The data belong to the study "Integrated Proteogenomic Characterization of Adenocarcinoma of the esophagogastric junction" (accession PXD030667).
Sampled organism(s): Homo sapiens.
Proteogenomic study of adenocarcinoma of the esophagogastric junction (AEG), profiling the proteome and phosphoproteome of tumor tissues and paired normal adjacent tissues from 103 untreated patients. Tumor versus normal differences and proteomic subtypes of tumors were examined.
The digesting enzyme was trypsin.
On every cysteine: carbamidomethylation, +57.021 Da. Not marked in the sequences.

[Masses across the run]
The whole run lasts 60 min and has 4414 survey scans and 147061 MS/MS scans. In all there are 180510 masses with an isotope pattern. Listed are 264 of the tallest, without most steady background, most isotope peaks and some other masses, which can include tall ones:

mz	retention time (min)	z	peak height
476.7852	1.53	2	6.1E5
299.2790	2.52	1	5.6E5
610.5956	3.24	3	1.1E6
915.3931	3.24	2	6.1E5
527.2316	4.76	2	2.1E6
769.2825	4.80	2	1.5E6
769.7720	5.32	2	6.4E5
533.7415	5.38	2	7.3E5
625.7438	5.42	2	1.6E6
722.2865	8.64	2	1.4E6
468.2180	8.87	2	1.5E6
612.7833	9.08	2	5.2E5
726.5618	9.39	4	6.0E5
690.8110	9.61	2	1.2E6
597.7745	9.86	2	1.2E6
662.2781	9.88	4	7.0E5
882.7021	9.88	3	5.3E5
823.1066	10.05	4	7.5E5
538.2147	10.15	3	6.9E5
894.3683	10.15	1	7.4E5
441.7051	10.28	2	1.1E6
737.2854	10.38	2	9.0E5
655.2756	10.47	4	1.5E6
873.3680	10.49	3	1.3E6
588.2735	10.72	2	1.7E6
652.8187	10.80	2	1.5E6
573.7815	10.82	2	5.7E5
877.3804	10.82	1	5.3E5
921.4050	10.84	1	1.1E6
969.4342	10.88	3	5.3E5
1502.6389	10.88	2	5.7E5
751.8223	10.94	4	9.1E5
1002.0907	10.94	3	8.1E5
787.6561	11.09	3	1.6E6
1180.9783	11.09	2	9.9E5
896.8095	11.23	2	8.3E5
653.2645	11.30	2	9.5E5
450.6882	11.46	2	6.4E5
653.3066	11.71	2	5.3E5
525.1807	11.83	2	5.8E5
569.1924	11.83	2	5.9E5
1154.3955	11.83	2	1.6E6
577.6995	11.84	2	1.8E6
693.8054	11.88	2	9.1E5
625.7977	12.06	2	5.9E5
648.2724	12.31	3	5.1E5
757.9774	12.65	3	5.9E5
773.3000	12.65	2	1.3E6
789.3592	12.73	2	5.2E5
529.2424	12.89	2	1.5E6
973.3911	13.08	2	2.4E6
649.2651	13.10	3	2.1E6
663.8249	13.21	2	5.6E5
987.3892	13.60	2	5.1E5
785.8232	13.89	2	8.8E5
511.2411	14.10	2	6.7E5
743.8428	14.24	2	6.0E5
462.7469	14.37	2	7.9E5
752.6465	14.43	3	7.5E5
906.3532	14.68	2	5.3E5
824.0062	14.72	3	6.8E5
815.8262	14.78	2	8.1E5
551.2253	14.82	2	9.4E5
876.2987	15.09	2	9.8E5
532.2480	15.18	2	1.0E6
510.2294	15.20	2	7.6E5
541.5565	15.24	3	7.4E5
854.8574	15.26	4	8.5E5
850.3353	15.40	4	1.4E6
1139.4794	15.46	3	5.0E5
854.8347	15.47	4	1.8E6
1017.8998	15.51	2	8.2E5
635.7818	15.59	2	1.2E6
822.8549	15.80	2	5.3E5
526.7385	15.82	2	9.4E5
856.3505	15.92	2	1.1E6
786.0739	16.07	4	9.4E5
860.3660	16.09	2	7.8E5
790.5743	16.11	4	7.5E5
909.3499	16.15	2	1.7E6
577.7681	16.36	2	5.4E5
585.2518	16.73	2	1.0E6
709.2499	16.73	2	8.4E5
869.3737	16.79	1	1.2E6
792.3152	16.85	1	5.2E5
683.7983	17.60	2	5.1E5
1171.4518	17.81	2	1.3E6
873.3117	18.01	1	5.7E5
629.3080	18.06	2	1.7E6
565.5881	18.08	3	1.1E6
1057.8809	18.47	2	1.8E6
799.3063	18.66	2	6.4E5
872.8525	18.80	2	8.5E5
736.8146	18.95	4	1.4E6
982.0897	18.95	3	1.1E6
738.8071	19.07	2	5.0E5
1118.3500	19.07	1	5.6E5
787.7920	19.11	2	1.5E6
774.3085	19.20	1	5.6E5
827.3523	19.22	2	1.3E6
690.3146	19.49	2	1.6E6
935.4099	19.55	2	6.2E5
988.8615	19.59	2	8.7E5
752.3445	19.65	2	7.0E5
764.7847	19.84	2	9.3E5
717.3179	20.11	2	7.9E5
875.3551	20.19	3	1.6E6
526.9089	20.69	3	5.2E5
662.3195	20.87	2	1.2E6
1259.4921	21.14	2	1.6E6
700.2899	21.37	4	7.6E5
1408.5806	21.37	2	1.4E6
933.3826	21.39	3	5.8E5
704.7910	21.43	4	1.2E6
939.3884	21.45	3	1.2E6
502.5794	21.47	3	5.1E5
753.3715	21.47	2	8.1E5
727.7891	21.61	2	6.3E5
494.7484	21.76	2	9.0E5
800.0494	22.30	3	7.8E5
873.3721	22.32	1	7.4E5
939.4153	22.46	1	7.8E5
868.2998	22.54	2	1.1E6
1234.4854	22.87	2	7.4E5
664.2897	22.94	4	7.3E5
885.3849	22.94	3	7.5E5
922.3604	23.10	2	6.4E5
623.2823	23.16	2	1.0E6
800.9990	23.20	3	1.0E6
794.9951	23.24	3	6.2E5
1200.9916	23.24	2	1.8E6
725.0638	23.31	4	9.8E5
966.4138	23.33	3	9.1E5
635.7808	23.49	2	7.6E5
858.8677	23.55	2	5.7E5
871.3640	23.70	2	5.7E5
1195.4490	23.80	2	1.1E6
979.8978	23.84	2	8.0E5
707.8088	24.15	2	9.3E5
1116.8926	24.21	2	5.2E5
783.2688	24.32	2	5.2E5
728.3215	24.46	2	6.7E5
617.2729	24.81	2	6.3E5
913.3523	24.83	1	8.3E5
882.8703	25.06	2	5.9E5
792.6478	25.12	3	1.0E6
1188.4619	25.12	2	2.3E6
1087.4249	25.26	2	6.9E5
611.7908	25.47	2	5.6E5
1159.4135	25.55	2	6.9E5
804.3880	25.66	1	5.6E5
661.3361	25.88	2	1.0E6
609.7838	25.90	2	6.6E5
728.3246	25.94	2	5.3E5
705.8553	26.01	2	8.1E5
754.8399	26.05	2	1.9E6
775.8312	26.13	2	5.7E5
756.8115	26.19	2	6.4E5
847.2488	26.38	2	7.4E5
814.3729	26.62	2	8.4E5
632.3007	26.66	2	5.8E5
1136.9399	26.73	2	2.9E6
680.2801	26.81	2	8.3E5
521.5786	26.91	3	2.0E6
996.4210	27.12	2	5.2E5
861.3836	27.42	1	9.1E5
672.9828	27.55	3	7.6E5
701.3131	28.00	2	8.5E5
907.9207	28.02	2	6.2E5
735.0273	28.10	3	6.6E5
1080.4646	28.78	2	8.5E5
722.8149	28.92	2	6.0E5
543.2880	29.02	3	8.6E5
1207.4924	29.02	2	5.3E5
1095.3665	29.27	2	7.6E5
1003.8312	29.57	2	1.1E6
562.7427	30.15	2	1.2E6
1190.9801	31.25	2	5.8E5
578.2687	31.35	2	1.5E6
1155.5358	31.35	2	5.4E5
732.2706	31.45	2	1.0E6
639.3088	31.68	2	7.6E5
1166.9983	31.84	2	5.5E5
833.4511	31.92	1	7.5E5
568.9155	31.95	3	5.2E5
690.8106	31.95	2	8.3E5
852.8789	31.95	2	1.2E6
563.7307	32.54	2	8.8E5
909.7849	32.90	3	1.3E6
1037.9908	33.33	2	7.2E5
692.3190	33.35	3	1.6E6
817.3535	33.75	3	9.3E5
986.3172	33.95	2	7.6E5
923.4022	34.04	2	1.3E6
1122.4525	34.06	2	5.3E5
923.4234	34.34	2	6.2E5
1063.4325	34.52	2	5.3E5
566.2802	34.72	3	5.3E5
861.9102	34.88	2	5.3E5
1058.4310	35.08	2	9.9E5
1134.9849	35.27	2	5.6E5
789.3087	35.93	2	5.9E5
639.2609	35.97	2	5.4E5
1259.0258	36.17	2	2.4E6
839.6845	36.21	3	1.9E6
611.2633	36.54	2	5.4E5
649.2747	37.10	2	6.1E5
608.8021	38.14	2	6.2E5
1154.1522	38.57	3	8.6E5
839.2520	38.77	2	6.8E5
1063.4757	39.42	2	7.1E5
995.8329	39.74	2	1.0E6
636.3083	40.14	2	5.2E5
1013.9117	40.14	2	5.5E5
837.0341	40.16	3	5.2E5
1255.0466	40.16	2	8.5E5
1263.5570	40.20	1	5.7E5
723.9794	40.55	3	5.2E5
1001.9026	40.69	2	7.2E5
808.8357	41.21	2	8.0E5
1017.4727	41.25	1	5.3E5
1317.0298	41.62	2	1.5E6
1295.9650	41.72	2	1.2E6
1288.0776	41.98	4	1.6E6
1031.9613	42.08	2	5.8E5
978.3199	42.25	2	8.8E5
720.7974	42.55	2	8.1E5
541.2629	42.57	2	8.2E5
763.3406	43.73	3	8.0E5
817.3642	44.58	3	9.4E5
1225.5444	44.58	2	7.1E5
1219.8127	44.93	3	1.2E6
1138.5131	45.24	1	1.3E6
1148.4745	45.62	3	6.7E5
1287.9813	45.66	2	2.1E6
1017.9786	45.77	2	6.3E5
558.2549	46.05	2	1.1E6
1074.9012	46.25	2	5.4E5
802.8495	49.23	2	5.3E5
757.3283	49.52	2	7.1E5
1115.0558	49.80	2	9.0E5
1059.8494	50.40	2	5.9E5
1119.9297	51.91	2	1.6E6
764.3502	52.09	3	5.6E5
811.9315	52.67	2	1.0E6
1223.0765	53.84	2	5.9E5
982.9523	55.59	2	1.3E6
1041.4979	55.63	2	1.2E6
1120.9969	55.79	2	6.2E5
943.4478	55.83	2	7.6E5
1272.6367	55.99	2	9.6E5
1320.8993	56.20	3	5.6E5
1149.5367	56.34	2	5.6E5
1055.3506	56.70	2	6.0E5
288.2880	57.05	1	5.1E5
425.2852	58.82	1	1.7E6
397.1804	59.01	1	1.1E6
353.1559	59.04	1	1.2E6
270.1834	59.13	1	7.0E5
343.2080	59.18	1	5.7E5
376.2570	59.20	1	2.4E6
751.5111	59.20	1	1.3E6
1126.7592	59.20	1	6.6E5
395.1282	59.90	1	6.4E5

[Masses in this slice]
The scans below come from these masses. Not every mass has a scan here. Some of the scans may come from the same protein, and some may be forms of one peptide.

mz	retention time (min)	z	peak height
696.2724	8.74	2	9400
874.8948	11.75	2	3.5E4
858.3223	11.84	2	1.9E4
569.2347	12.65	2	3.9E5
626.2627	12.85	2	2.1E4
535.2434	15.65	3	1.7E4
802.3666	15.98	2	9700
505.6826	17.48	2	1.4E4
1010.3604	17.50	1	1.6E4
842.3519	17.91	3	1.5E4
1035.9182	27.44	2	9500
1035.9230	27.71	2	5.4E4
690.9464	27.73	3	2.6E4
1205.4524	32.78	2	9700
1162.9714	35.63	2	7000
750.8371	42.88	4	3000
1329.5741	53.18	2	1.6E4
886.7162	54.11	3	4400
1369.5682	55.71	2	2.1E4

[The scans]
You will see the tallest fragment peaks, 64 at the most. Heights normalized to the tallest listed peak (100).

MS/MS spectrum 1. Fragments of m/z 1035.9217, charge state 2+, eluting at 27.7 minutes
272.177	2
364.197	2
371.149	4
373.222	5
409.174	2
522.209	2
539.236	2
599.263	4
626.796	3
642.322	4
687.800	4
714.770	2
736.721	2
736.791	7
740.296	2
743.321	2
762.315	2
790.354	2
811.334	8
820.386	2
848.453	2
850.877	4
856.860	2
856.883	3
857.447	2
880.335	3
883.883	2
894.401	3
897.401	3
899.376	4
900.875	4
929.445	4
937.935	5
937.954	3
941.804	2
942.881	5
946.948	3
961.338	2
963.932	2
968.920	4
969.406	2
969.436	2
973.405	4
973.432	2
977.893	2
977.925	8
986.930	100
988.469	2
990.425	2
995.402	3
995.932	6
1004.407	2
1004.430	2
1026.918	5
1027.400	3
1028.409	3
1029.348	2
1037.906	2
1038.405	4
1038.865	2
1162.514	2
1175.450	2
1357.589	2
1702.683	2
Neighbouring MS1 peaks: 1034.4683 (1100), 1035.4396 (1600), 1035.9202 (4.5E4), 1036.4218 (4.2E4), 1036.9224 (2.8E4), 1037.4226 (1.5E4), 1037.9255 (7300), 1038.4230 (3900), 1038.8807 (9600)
Fragment annotation: none
Peptide call: not identified

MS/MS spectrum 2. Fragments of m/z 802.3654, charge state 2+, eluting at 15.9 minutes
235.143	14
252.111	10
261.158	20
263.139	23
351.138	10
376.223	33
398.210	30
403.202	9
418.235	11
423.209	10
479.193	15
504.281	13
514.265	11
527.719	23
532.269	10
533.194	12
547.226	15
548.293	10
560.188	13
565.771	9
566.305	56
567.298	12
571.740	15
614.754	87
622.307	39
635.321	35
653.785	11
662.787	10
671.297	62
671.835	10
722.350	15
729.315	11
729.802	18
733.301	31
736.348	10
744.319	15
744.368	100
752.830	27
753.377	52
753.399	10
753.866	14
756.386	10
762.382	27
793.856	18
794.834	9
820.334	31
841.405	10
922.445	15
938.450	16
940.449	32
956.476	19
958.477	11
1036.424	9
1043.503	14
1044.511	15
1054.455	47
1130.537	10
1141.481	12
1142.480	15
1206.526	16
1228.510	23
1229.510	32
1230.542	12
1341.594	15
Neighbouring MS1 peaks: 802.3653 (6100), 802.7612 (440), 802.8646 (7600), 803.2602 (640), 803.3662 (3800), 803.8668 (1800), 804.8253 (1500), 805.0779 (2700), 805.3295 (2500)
Fragment annotation:
235.143 → a2
252.111 → internal HN
261.158 → y2
263.139 → b2
376.223 → b3
398.210 → y3
479.193 → y8^2
527.719 → y9^2
532.269 → b5-H2O
565.771 → y11-H3PO4^2
566.305 → y5
614.754 → y11^2
622.307 → y12-H3PO4^2
635.321 → y6-H3PO4
662.787 → y12-NH3^2
671.297 → y12^2
722.350 → y7-H3PO4
729.315 → b13^2
733.301 → y6
744.319 → y13-NH3^2
752.830 → y13^2
753.377 → parent-H3PO4^2
793.856 → parent-NH3^2
820.334 → y7
940.449 → b9-H3PO4
956.476 → y9-H3PO4
1036.424 → y9-H2O
1043.503 → y10-H3PO4
1044.511 → y10-H3PO4 iso1
1054.455 → y9
1130.537 → y11-H3PO4
1141.481 → y10
1142.480 → y10 iso1
1206.526 → b11
1228.510 → y11
1229.510 → y11 iso1
1341.594 → y12
Peptide call: VYISSPHSS[Phospho]PAHNK
Est. probability: 98%

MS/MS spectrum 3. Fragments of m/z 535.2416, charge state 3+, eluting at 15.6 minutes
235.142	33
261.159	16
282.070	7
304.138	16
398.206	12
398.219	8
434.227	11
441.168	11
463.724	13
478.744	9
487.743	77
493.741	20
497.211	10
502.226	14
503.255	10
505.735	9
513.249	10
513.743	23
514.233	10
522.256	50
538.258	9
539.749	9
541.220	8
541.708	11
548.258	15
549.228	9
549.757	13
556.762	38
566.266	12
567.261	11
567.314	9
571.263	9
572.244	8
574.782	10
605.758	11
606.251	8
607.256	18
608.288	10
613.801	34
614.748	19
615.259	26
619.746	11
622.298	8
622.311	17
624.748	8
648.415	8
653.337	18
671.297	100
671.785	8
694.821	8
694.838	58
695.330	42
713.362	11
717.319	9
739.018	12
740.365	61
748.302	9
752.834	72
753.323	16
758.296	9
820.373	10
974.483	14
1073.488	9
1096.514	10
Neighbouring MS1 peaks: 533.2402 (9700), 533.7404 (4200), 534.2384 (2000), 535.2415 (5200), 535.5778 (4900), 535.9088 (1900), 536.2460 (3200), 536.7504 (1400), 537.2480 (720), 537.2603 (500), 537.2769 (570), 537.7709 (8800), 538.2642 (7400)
Same neutral mass as scan 2, in a different charge state and at about the same time. A modification may sit on another residue here, which would move the fragments between the two sites. Recurring here: scan 2's y2, y3, y11^2, y12^2 and y13^2.
Fragment annotation:
235.142 → a2
261.159 → y2
398.219 → y3
478.744 → y9-H2O^2
487.743 → y9^2
502.226 → y13^3
522.256 → y10-H3PO4^2
605.758 → y11-H2O^2
606.251 → y11-NH3^2
614.748 → y11^2
622.311 → y12-H3PO4^2
653.337 → y6
671.297 → y12^2
740.365 → y7
752.834 → y13^2
974.483 → y9
Peptide call: VYISS[Phospho]PHSSPAHNK
Est. probability: 95%

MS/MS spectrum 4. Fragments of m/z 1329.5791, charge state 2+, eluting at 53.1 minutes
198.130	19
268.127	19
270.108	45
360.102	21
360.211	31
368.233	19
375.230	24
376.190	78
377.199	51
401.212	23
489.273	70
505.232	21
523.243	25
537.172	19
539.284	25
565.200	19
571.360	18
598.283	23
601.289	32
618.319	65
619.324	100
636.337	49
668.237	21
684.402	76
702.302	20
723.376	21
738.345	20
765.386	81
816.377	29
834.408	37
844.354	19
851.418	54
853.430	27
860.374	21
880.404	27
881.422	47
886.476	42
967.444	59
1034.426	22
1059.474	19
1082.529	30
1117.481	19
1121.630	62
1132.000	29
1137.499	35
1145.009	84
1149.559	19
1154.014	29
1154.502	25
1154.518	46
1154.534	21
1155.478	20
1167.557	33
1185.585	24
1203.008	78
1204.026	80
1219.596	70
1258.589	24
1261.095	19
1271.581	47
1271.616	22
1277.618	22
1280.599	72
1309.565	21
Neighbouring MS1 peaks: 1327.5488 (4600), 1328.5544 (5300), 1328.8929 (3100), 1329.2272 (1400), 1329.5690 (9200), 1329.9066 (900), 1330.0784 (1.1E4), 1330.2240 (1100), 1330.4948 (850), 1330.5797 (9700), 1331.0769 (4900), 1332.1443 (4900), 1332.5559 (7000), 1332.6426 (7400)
Fragment annotation:
270.108 → internal PGD
376.190 → y3
489.273 → y4
505.232 → b6-H2O
523.243 → b6
598.283 → internal PGDLSQ
601.289 → y5-NH3
618.319 → y5
636.337 → b7
723.376 → b8
765.386 → y6
834.408 → b9-NH3
851.418 → b9
880.404 → y7
967.444 → y8
1059.474 → y18-H2O^2
1117.481 → y19-NH3^2
1149.559 → y10-H3PO4
1154.014 → y21-H3PO4^2
1154.502 → y20^2
1154.518 → y21-H3PO4^2 iso1
1203.008 → y21^2
1277.618 → y11-H3PO4
1280.599 → parent-H3PO4^2
Peptide call: GPVPGDLSQTSEDQS[Phospho]LSDFEISNR
Est. probability: 50%
Alternatives: GPVPGDLSQTS[Phospho]EDQSLSDFEISNR - 35%; GPVPGDLSQT[Phospho]SEDQSLSDFEISNR - 5%

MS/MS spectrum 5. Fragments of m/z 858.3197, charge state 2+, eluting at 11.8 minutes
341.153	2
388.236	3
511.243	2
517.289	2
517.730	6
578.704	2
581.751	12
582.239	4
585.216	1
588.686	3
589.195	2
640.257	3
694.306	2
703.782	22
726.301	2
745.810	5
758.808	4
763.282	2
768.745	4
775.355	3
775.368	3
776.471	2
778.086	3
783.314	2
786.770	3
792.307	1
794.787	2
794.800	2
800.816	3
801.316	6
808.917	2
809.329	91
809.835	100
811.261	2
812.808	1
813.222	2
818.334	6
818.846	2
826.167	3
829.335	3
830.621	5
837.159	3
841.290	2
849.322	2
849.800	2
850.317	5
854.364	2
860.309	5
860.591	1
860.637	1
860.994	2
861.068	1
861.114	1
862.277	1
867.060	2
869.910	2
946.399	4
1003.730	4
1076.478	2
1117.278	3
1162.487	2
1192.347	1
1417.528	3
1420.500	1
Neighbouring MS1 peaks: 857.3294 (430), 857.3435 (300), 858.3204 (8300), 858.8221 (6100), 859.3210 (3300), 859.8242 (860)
Fragment annotation:
388.236 → y3
517.289 → y4
581.751 → y9^2
585.216 → b6-H3PO4
703.782 → y11^2
775.368 → y6
809.329 → parent-H3PO4^2
809.835 → parent-H3PO4^2 iso1
849.322 → parent-H2O^2
849.800 → parent-NH3^2
1162.487 → y9
Peptide call: AGT[Phospho]EDEEEEEEGRR
Est. probability: 90%

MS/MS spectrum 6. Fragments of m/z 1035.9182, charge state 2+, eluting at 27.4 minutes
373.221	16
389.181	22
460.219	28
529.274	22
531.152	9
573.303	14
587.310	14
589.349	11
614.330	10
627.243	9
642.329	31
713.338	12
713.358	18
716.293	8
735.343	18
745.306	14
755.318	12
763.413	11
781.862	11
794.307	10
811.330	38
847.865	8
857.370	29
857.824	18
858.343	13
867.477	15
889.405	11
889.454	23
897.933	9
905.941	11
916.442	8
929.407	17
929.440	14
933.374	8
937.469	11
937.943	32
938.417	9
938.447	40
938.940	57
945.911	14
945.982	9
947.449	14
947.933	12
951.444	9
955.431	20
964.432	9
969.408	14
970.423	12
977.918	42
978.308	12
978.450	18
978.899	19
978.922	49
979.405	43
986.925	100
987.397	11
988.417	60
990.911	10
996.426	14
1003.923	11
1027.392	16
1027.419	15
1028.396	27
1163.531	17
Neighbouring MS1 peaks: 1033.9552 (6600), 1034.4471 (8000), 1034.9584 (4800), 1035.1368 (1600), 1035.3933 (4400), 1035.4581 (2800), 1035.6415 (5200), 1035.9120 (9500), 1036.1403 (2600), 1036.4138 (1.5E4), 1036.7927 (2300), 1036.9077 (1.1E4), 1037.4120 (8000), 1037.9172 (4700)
Fragment annotation:
373.221 → y3
389.181 → b3
460.219 → b4
529.274 → y5-H3PO4
573.303 → b5
627.243 → y5
642.329 → b6-H3PO4
713.358 → y7-H3PO4
794.307 → y7-NH3
811.330 → y7
867.477 → b8-H3PO4
947.449 → b8-H2O
986.925 → parent-H3PO4^2
1003.923 → parent-CH4SO^2
1027.419 → parent-NH3^2
Peptide call: M[Oxidation]LQAIS[Phospho]PKQS[Phospho]PSSS[Phospho]PTR
Est. probability: 75%
Alternatives: M[Oxidation]LQAIS[Phospho]PKQS[Phospho]PSS[Phospho]SPTR - 15%

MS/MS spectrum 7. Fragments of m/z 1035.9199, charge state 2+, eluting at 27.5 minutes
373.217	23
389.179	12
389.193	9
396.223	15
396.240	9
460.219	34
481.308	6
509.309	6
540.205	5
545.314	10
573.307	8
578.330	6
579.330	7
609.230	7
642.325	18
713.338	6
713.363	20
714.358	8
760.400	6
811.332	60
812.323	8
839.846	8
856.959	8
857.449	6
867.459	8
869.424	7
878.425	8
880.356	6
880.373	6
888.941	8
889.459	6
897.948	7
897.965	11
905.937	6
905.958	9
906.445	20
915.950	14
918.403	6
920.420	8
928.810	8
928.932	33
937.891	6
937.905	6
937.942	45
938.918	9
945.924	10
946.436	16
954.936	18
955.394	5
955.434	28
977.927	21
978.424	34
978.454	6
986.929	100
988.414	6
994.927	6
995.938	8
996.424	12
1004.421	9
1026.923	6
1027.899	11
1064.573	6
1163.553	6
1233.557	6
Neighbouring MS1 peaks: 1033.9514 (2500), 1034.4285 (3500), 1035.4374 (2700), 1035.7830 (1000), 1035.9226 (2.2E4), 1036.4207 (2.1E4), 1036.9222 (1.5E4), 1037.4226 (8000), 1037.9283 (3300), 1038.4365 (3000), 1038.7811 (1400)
Fragment annotation:
373.217 → y3
389.179 → b3
396.223 → b4-CH4SO
460.219 → b4
509.309 → b5-CH4SO
540.205 → y4
573.307 → b5
609.230 → y5-H2O
642.325 → b6-H3PO4
713.363 → y7-H3PO4
811.332 → y7
867.459 → b8-H3PO4
880.356 → y8-H3PO4
986.929 → parent-H3PO4^2
1026.923 → parent-H2O^2
1233.557 → y11-H3PO4
Peptide call: M[Oxidation]LQAIS[Phospho]PKQS[Phospho]PSSS[Phospho]PTR
Est. probability: 85%
Alternatives: M[Oxidation]LQAIS[Phospho]PKQS[Phospho]PSS[Phospho]SPTR - 10%

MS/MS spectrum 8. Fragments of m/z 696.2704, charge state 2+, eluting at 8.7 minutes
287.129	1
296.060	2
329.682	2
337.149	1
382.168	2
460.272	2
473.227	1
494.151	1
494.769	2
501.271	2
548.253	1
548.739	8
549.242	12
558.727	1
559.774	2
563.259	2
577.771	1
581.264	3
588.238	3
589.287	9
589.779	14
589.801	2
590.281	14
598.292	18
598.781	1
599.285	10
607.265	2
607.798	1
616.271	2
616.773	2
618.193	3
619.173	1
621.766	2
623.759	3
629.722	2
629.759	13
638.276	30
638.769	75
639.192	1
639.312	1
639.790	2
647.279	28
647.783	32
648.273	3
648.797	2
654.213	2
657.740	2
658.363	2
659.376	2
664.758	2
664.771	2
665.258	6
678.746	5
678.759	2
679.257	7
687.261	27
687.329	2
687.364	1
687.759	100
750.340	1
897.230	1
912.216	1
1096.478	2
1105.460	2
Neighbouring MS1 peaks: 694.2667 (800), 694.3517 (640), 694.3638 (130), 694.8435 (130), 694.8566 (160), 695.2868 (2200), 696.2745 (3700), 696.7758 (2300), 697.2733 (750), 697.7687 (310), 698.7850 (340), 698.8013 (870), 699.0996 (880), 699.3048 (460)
Fragment annotation:
287.129 → y2-NH3
296.060 → b2
329.682 → y5^2
382.168 → b4-H3PO4
460.272 → y3
548.739 → y9^2
647.279 → parent-H3PO4^2
647.783 → parent-H3PO4^2 iso1
658.363 → y5
687.261 → parent-H2O^2
687.759 → parent-NH3^2
1096.478 → y9
Peptide call: QS[Phospho]PSSS[Phospho]PTRER
Est. probability: 55%
Alternatives: QS[Phospho]PSS[Phospho]SPTRER - 20%; QS[Phospho]PS[Phospho]SSPTRER - 5%

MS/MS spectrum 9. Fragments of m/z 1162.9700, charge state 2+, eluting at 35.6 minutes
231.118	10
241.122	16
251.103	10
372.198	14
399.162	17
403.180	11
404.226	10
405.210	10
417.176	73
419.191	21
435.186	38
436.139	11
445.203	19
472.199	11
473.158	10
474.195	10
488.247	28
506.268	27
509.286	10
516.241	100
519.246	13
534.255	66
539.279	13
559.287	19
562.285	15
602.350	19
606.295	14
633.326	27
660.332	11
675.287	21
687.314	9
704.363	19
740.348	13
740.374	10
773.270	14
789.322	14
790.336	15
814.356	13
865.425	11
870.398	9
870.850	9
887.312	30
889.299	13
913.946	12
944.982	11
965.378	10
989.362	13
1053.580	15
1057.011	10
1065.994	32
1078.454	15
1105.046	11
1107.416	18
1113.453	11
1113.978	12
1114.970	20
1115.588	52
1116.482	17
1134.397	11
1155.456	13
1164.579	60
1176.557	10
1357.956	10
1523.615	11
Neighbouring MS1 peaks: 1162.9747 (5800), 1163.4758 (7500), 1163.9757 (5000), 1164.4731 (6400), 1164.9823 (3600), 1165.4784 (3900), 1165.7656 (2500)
Fragment annotation:
417.176 → b4-H2O
435.186 → b4
516.241 → b5-H2O
519.246 → y4
534.255 → b5
633.326 → b6
675.287 → y6-H3PO4
704.363 → b7
773.270 → y6
887.312 → y8
1078.454 → y11-H3PO4
1113.978 → parent-H3PO4^2
1523.615 → y16-H3PO4
Peptide call: ADFTVVAGDEGSSTTGGSS[Phospho]EENK
Est. probability: 60%
Alternatives: ADFTVVAGDEGSSTTGGS[Phospho]SEENK - 30%

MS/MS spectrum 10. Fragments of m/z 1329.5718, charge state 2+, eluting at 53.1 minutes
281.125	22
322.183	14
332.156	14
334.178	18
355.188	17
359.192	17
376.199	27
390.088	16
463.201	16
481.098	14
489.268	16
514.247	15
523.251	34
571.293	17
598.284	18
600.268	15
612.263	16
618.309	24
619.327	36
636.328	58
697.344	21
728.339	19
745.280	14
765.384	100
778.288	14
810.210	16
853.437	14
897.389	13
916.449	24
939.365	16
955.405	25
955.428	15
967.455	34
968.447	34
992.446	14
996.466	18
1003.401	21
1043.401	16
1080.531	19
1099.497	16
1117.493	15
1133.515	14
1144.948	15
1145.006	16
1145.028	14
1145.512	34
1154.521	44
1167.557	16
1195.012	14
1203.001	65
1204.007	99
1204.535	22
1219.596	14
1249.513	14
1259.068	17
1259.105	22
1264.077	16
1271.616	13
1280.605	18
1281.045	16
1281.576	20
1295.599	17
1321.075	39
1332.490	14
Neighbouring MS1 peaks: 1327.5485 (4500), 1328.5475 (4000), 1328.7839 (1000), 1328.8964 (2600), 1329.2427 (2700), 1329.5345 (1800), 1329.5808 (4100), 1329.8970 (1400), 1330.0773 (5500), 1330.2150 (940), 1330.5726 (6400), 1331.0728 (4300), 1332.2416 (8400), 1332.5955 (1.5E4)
Fragment annotation:
376.199 → y3
489.268 → y4
523.251 → b6
618.309 → y5
636.328 → b7
765.384 → y6
967.455 → y8
1003.401 → y17-NH3^2
1080.531 → y9
1167.557 → y10
1203.001 → y21^2
1280.605 → parent-H3PO4^2
1295.599 → y11
1321.075 → parent-NH3^2
Peptide call: GPVPGDLSQTS[Phospho]EDQSLSDFEISNR
Est. probability: 55%
Alternatives: GPVPGDLS[Phospho]QTSEDQSLSDFEISNR - 20%; GPVPGDLSQT[Phospho]SEDQSLSDFEISNR - 15%

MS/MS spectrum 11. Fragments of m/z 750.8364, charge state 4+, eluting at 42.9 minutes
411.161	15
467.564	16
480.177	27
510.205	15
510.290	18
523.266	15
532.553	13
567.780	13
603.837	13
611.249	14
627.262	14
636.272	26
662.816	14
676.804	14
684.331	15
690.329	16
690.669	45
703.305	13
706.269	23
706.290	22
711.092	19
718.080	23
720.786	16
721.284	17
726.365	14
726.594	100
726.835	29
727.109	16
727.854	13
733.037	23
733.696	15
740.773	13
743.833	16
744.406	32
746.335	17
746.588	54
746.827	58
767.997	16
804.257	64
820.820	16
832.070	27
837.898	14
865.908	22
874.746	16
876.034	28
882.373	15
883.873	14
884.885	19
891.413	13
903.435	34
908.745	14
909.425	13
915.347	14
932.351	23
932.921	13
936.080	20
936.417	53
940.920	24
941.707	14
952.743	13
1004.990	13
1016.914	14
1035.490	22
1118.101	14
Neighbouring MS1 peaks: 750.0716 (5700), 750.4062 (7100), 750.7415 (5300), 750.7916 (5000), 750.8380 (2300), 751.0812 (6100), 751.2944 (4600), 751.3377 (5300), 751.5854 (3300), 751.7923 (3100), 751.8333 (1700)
Fragment annotation:
411.161 → b4
480.177 → b5-H3PO4
627.262 → b11-H2O^2
636.272 → b11^2
690.329 → y18^3
706.269 → b7-H3PO4
733.037 → y19^3
746.335 → parent-H2O^4
746.588 → parent-NH3^4
804.257 → b7
932.351 → b8
936.080 → y24^3
936.417 → y24^3 iso1
Peptide call: GHSES[Phospho]PEKPLEGNTCLSQMHSWAPLK
Est. probability: 55%

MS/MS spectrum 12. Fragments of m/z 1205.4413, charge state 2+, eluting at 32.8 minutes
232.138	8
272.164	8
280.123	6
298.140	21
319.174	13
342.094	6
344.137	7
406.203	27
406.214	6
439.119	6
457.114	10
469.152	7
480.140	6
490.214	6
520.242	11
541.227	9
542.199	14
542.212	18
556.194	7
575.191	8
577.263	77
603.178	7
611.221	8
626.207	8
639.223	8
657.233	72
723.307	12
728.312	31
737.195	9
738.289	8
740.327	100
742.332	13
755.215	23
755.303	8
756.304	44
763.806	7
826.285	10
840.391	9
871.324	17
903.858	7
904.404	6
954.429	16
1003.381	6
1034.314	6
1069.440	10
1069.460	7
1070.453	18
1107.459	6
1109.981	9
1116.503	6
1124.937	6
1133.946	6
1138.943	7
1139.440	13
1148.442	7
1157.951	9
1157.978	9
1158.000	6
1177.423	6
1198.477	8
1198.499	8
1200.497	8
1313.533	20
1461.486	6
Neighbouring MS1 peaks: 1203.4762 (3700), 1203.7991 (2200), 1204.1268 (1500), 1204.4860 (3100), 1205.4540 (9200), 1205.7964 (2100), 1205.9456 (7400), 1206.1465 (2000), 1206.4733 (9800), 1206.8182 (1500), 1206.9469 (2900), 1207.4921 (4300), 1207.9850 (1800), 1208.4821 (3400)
Fragment annotation:
232.138 → y2
298.140 → b3-H3PO4
319.174 → y3
406.203 → y4
520.242 → y5
542.212 → b5-H3PO4
577.263 → y6
657.233 → b6-H3PO4
723.307 → y7-NH3
737.195 → b6-H2O
740.327 → y7
755.215 → b6
756.304 → b7-H3PO4
871.324 → b8-H3PO4
954.429 → y9
1069.460 → y10
1198.499 → y11
Peptide call: S[Phospho]IDDEDVDENEDDVYGNSSGR
Est. probability: 99%

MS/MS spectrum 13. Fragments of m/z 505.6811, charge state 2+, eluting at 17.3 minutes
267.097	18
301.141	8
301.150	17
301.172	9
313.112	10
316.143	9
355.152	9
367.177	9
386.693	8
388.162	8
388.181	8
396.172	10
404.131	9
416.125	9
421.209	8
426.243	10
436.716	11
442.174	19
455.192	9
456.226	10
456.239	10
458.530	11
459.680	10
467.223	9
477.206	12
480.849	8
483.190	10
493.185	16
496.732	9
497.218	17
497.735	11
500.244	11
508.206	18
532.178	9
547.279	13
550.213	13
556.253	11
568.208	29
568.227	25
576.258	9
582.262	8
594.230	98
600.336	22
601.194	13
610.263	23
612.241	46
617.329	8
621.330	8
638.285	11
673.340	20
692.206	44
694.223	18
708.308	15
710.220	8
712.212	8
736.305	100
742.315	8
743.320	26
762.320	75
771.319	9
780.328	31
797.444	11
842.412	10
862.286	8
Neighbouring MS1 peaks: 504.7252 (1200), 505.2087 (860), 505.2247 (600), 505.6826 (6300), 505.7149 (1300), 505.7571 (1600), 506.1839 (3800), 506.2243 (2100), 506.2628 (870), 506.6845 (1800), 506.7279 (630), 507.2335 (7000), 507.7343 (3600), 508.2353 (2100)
Fragment annotation:
301.150 → y3
388.181 → y4
612.241 → b6-H3PO4
692.206 → b6-H2O
710.220 → b6
742.315 → y7
780.328 → b8-H3PO4
Peptide call: TS[Phospho]PPCSPAN
Est. probability: 60%
Alternatives: T[Phospho]SPPCSPAN - 5%

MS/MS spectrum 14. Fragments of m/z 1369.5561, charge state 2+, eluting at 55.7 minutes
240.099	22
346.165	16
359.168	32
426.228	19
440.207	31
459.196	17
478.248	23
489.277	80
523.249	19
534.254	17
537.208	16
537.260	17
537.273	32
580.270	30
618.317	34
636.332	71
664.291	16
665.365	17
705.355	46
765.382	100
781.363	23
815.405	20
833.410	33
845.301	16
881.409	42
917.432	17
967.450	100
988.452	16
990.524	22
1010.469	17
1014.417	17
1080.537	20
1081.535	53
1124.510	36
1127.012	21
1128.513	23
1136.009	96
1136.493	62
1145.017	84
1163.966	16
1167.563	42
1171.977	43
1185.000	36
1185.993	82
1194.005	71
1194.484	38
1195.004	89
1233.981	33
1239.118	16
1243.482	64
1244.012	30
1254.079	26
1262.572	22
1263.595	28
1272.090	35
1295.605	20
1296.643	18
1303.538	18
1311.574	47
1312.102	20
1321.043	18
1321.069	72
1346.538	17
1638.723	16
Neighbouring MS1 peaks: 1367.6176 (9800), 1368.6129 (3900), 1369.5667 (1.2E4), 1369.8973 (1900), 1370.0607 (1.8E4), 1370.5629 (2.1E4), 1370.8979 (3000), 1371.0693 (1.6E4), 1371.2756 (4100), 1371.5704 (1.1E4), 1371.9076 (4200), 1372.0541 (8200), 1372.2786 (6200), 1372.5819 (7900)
Fragment annotation:
359.168 → y3-NH3
489.277 → y4
523.249 → b6
618.317 → y5
636.332 → b7
705.355 → b8-H3PO4
765.382 → y6
833.410 → b9-H3PO4
967.450 → y8
1014.417 → b10-H2O
1080.537 → y9
1167.563 → y10
1194.005 → y21-H3PO4^2
1194.484 → y20^2
1233.981 → y21-H2O^2
1295.605 → y11
Peptide call: GPVPGDLS[Phospho]QTS[Phospho]EDQSLSDFEISNR
Est. probability: 60%
Alternatives: GPVPGDLS[Phospho]QT[Phospho]SEDQSLSDFEISNR - 20%; GPVPGDLSQT[Phospho]S[Phospho]EDQSLSDFEISNR - 15%

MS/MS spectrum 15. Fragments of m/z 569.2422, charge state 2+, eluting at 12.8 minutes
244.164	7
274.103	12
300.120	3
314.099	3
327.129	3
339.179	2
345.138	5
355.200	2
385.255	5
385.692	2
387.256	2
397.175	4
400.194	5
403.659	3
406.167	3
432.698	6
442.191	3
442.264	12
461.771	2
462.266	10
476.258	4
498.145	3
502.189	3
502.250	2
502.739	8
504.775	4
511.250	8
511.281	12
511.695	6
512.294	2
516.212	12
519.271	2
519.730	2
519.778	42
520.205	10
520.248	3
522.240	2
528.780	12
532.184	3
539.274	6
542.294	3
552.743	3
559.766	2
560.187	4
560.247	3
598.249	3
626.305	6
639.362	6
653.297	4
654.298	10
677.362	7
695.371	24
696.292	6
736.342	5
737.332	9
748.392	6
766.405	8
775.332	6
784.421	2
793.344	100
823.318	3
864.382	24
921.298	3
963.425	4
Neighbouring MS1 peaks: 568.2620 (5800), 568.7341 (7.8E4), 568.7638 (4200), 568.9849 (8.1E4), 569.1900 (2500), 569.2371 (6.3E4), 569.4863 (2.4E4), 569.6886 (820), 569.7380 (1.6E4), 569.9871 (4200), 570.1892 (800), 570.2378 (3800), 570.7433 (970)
Fragment annotation:
244.164 → y2
274.103 → b3
327.129 → b4-H2O
345.138 → b4
397.175 → y7^2
432.698 → y8^2
442.191 → b5
442.264 → y4
511.281 → y5-H3PO4
520.248 → parent-H3PO4^2
598.249 → b7-H3PO4
695.371 → y7-H3PO4
696.292 → y6
766.405 → y8-H3PO4
775.332 → y7-H2O
793.344 → y7
864.382 → y8
Peptide call: SGEAPSS[Phospho]PTPK
Est. probability: 95%

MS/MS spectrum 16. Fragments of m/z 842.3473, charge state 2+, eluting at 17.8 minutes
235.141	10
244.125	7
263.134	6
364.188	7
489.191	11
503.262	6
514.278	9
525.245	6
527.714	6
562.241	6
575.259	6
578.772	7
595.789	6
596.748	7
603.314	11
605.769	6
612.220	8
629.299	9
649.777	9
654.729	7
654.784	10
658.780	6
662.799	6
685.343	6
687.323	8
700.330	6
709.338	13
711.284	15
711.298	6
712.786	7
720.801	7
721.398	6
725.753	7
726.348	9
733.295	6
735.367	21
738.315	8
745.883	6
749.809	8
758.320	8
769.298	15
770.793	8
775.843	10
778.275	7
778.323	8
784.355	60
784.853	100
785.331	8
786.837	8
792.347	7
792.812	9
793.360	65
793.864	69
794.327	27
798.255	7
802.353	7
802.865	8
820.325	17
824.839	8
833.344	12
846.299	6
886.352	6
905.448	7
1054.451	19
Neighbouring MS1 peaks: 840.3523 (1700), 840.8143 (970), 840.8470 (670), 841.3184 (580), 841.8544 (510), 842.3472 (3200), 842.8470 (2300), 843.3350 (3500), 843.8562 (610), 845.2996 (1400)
Relative to scan 2, this peptide measures about 79.96 Da heavier. Recurring here: that scan's b2, y6, y7, y9 and y9^2. Shifted by that mass, divided by the ion's charge: that scan's b13^2 to 769.298, y11^2 to 654.729, y12^2 to 711.284, y13^2 to 792.812.
Fragment annotation:
235.141 → a2
244.125 → y2-NH3
263.134 → b2
364.188 → internal YIS
527.714 → y9^2
562.241 → y10-H3PO4^2
654.729 → y11^2
711.284 → y12^2
733.295 → y6
769.298 → b13^2
792.812 → y13^2
793.360 → parent-H3PO4^2
793.864 → parent-H3PO4^2 iso1
820.325 → y7
833.344 → parent-H2O^2
1054.451 → y9
Peptide call: VYISS[Phospho]PHSS[Phospho]PAHNK
Est. probability: 80%
Alternatives: VYISS[Phospho]PHS[Phospho]SPAHNK - 10%; VYIS[Phospho]SPHSS[Phospho]PAHNK - 5%

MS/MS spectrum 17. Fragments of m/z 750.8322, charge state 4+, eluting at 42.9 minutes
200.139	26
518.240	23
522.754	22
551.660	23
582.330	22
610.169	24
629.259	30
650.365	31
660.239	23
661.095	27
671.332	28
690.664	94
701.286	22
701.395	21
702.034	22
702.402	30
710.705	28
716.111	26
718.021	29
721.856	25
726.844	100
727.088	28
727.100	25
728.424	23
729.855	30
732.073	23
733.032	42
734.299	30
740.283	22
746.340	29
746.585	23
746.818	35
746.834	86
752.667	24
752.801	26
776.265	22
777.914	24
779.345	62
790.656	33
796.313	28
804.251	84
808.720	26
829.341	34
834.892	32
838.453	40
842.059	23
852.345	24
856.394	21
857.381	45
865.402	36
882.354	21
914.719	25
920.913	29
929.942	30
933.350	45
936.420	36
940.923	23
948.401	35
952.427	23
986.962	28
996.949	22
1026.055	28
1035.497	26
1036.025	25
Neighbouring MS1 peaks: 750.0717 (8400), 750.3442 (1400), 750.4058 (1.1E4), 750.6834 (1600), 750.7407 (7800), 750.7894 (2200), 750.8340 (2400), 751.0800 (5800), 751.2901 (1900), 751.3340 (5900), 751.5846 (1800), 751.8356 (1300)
Fragment annotation:
522.754 → b10-H3PO4^2
701.395 → y6
733.032 → y19^3
746.340 → parent-H2O^4
746.585 → parent-NH3^4
804.251 → b7
838.453 → y7
852.345 → b15^2
856.394 → y15-H2O^2
865.402 → y15^2
920.913 → y16-H2O^2
Peptide call: GHSES[Phospho]PEKPLEGNTCLSQMHSWAPLK
Est. probability: 45%
Alternatives: GHS[Phospho]ESPEKPLEGNTCLSQMHSWAPLK - 10%

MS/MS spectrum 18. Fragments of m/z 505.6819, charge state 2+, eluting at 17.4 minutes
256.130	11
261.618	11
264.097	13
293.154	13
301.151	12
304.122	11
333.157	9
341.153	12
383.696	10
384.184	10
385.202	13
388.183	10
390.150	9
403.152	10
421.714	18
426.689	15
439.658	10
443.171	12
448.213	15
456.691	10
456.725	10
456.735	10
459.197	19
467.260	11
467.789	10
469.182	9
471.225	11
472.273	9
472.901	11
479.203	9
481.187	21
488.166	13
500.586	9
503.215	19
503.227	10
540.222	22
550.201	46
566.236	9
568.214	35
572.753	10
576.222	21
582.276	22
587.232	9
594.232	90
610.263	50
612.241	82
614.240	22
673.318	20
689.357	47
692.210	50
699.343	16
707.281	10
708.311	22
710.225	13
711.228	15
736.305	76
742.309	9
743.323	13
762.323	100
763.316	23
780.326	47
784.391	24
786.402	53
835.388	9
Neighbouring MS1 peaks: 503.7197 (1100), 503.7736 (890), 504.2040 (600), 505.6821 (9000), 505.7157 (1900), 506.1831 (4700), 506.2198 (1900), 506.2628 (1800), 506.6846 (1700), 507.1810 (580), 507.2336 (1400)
Fragment annotation:
301.151 → y3
388.183 → y4
456.691 → parent-H3PO4^2
612.241 → b6-H3PO4
692.210 → b6-H2O
710.225 → b6
742.309 → y7
780.326 → b8-H3PO4
Peptide call: TS[Phospho]PPCSPAN
Est. probability: 85%
Alternatives: T[Phospho]SPPCSPAN - 10%

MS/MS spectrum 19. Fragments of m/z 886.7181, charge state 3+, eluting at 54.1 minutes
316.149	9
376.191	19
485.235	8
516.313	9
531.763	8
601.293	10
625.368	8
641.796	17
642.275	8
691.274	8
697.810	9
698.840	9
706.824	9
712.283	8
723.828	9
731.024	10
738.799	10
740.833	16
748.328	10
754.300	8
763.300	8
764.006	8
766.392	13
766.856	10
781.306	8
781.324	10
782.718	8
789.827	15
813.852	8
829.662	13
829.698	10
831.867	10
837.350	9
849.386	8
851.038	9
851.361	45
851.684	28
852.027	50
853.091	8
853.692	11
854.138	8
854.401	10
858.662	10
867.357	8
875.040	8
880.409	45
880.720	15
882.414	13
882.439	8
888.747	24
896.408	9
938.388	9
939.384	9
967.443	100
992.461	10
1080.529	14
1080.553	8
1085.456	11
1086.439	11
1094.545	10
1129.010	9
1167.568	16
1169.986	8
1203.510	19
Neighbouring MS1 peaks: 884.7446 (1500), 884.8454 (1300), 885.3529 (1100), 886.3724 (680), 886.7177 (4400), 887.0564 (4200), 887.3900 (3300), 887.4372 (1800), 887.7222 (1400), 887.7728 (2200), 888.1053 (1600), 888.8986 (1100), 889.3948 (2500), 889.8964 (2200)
Fragment annotation:
316.149 → internal LSD
376.191 → y3
531.763 → y9-H2O^2
601.293 → y5-NH3
813.852 → y14^2
880.409 → y7
880.720 → parent-H2O^3
967.443 → y8
1080.529 → y9
1167.568 → y10
Peptide call: GPVPGDLS[Phospho]QTSEDQSLSDFEISNR
Est. probability: 65%
Alternatives: GPVPGDLSQTS[Phospho]EDQSLSDFEISNR - 15%; GPVPGDLSQT[Phospho]SEDQSLSDFEISNR - 10%

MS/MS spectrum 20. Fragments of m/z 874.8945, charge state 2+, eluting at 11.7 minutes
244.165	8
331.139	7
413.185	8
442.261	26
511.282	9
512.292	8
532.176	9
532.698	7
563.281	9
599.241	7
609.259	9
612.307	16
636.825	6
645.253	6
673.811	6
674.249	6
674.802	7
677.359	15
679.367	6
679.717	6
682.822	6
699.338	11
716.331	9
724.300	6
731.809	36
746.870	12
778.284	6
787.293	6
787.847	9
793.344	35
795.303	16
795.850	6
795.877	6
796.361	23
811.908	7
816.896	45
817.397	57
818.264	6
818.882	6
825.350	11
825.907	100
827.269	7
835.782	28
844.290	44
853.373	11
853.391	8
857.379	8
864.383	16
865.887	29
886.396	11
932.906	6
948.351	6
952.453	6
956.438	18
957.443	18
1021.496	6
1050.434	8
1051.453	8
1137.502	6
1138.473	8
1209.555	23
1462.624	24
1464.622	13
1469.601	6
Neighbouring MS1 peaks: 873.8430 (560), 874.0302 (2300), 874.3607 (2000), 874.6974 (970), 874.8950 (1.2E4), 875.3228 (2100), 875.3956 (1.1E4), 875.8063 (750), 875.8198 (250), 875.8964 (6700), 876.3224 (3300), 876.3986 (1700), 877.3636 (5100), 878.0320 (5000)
Compared with scan 15, this peptide measures about 611.30 Da heavier. Recurring here: scan 15's y2, y4, y7 and y8. Shifted by that mass: that scan's b4 to 956.438 (b10 here).
Fragment annotation:
244.165 → y2
442.261 → y4
511.282 → y5-H3PO4
599.241 → internal PNNSGE
609.259 → y5
612.307 → b6
645.253 → b13-H2O^2
682.822 → y14-H3PO4^2
699.338 → b7
731.809 → y14^2
746.870 → y15-H3PO4^2
793.344 → y7
795.850 → y15^2
825.907 → parent-H3PO4^2
864.383 → y8
865.887 → parent-H2O^2
952.453 → y10-H3PO4
956.438 → b10
957.443 → b10 iso1
1050.434 → y10
1209.555 → b13-H3PO4
1462.624 → y14
Peptide call: SAKPNNSGEAPSS[Phospho]PTPK
Est. probability: 95%

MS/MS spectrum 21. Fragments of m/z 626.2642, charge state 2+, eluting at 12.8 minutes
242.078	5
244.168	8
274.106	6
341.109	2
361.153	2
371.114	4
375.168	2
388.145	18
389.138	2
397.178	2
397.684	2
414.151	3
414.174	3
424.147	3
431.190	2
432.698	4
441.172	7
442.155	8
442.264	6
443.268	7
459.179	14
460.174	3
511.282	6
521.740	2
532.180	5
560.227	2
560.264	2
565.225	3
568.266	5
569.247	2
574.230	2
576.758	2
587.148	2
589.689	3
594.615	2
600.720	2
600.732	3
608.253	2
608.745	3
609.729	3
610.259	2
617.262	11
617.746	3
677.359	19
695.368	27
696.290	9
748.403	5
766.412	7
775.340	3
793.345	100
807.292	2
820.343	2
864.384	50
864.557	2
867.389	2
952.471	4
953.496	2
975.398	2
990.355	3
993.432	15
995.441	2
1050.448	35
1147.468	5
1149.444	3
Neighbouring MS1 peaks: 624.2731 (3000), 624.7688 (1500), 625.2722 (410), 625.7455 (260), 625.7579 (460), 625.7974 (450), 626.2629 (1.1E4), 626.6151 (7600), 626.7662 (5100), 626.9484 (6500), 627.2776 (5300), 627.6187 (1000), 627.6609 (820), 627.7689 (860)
Relative to scan 15, this peptide measures about 114.04 Da heavier. Recurring here: scan 15's y2, y4, y6, y7, y7^2, y8 and y8^2. Moved by the same mass: that scan's b3 to 388.145 (b4 here), b4 to 459.179 (b5 here).
Fragment annotation:
242.078 → b3-NH3
244.168 → y2
371.114 → b4-NH3
388.145 → b4
397.178 → y7^2
431.190 → a5
432.698 → y8^2
441.172 → b5-H2O
442.155 → b5-NH3
442.264 → y4
459.179 → b5
511.282 → y5-H3PO4
569.247 → y11^2
617.262 → parent-H2O^2
617.746 → parent-NH3^2
695.368 → y7-H3PO4
696.290 → y6
766.412 → y8-H3PO4
775.340 → y7-H2O
793.345 → y7
864.384 → y8
952.471 → y10-H3PO4
990.355 → b10-H2O
993.432 → y9
1050.448 → y10
Peptide call: NSGEAPSS[Phospho]PTPK
Est. probability: 95%

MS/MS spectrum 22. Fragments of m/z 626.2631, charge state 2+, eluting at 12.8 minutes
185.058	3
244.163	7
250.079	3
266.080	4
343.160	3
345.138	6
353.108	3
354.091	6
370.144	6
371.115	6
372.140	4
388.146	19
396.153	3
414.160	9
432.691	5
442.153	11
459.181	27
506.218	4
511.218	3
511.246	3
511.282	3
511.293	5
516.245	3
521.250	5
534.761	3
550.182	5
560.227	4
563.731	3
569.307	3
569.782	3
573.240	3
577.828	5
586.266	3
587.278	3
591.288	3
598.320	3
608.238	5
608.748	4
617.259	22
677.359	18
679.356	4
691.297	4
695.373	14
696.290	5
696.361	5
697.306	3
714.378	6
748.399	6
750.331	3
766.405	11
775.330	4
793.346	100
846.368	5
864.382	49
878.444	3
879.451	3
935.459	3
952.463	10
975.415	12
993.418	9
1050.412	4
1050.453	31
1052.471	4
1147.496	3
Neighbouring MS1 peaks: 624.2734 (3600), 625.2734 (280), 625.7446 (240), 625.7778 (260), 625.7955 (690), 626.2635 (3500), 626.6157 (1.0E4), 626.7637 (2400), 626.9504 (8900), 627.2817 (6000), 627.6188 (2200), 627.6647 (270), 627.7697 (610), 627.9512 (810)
Same precursor as scan 21 and at about the same time. The peaks in common include that scan's b5, y2, y6, y7, y8, y8^2, y9 and y10.
Fragment annotation:
185.058 → b2-NH3
244.163 → y2
345.138 → internal SGEA
371.115 → b4-NH3
388.146 → b4
432.691 → y8^2
442.153 → b5-NH3
459.181 → b5
511.293 → y5-H3PO4
598.320 → y6-H3PO4
617.259 → parent-H2O^2
695.373 → y7-H3PO4
696.290 → y6
766.405 → y8-H3PO4
775.330 → y7-H2O
793.346 → y7
846.368 → y8-H2O
864.382 → y8
952.463 → y10-H3PO4
975.415 → y9-H2O
993.418 → y9
1050.453 → y10
Peptide call: NSGEAPSS[Phospho]PTPK
Est. probability: 60%
Alternatives: NSGEAPSSPT[Phospho]PK - 30%; NSGEAPS[Phospho]SPTPK - 5%

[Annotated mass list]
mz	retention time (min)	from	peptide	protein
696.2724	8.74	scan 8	QS[Phospho]PSSS[Phospho]PTRER (uncertain)	PCYT1A, if the peptide is right
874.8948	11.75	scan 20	SAKPNNSGEAPSS[Phospho]PTPK	LIG3
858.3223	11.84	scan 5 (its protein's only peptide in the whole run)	AGT[Phospho]EDEEEEEEGRR	PSMG1 (rests on one peptide)
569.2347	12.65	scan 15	SGEAPSS[Phospho]PTPK	LIG3
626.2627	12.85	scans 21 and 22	NSGEAPSS[Phospho]PTPK	LIG3
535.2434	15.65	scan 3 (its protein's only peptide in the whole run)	VYISS[Phospho]PHSSPAHNK	WDR11 (rests on one peptide)
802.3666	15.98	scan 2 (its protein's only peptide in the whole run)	VYISSPHSS[Phospho]PAHNK	WDR11 (rests on one peptide)
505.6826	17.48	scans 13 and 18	TS[Phospho]PPCSPAN (site uncertain)	PCYT1A
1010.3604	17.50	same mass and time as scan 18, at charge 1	TS[Phospho]PPCSPAN (site uncertain)	PCYT1A
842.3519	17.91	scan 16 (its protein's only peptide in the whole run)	VYISS[Phospho]PHSS[Phospho]PAHNK (site uncertain)	WDR11 (rests on one peptide)
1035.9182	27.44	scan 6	M[Oxidation]LQAIS[Phospho]PKQS[Phospho]PSSS[Phospho]PTR (site uncertain)	PCYT1A
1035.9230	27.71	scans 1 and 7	M[Oxidation]LQAIS[Phospho]PKQS[Phospho]PSSS[Phospho]PTR (site uncertain)	PCYT1A
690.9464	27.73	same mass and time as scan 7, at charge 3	M[Oxidation]LQAIS[Phospho]PKQS[Phospho]PSSS[Phospho]PTR (site uncertain)	PCYT1A
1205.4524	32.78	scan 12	S[Phospho]IDDEDVDENEDDVYGNSSGR	SNX29 (or a close relative)
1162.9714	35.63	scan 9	ADFTVVAGDEGSSTTGGSS[Phospho]EENK (site uncertain)	LIG3
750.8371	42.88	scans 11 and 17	GHSES[Phospho]PEKPLEGNTCLSQMHSWAPLK (uncertain)	SNX29, if the peptide is right
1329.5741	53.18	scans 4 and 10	GPVPGDLSQTS[Phospho]EDQSLSDFEISNR (site uncertain)	SNX29
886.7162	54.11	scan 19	GPVPGDLS[Phospho]QTSEDQSLSDFEISNR (site uncertain)	SNX29
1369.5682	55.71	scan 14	GPVPGDLS[Phospho]QTS[Phospho]EDQSLSDFEISNR (site uncertain)	SNX29

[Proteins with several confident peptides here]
- Scans 4, 10, 12, 14 and 19: 2 peptides of Sorting nexin-29 (SNX29, Q8TEQ0). These scans cover residues 344-364 and 632-655 of its 813 residues. 1 of the peptides could also come from a close relative. Scans 11 and 17 may belong here too.
- Scans 6, 7 and 18: 2 peptides of Choline-phosphate cytidylyltransferase A (PCYT1A, P49585). These scans cover residues 310-326 and 342-350 of its 367 residues. Scans 8 and 13 may belong here too.
- Scans 9, 15, 20, 21 and 22: 4 peptides of DNA ligase 3 (LIG3, P49916). These scans cover residues 230-246 and 836-858 of its 1009 residues.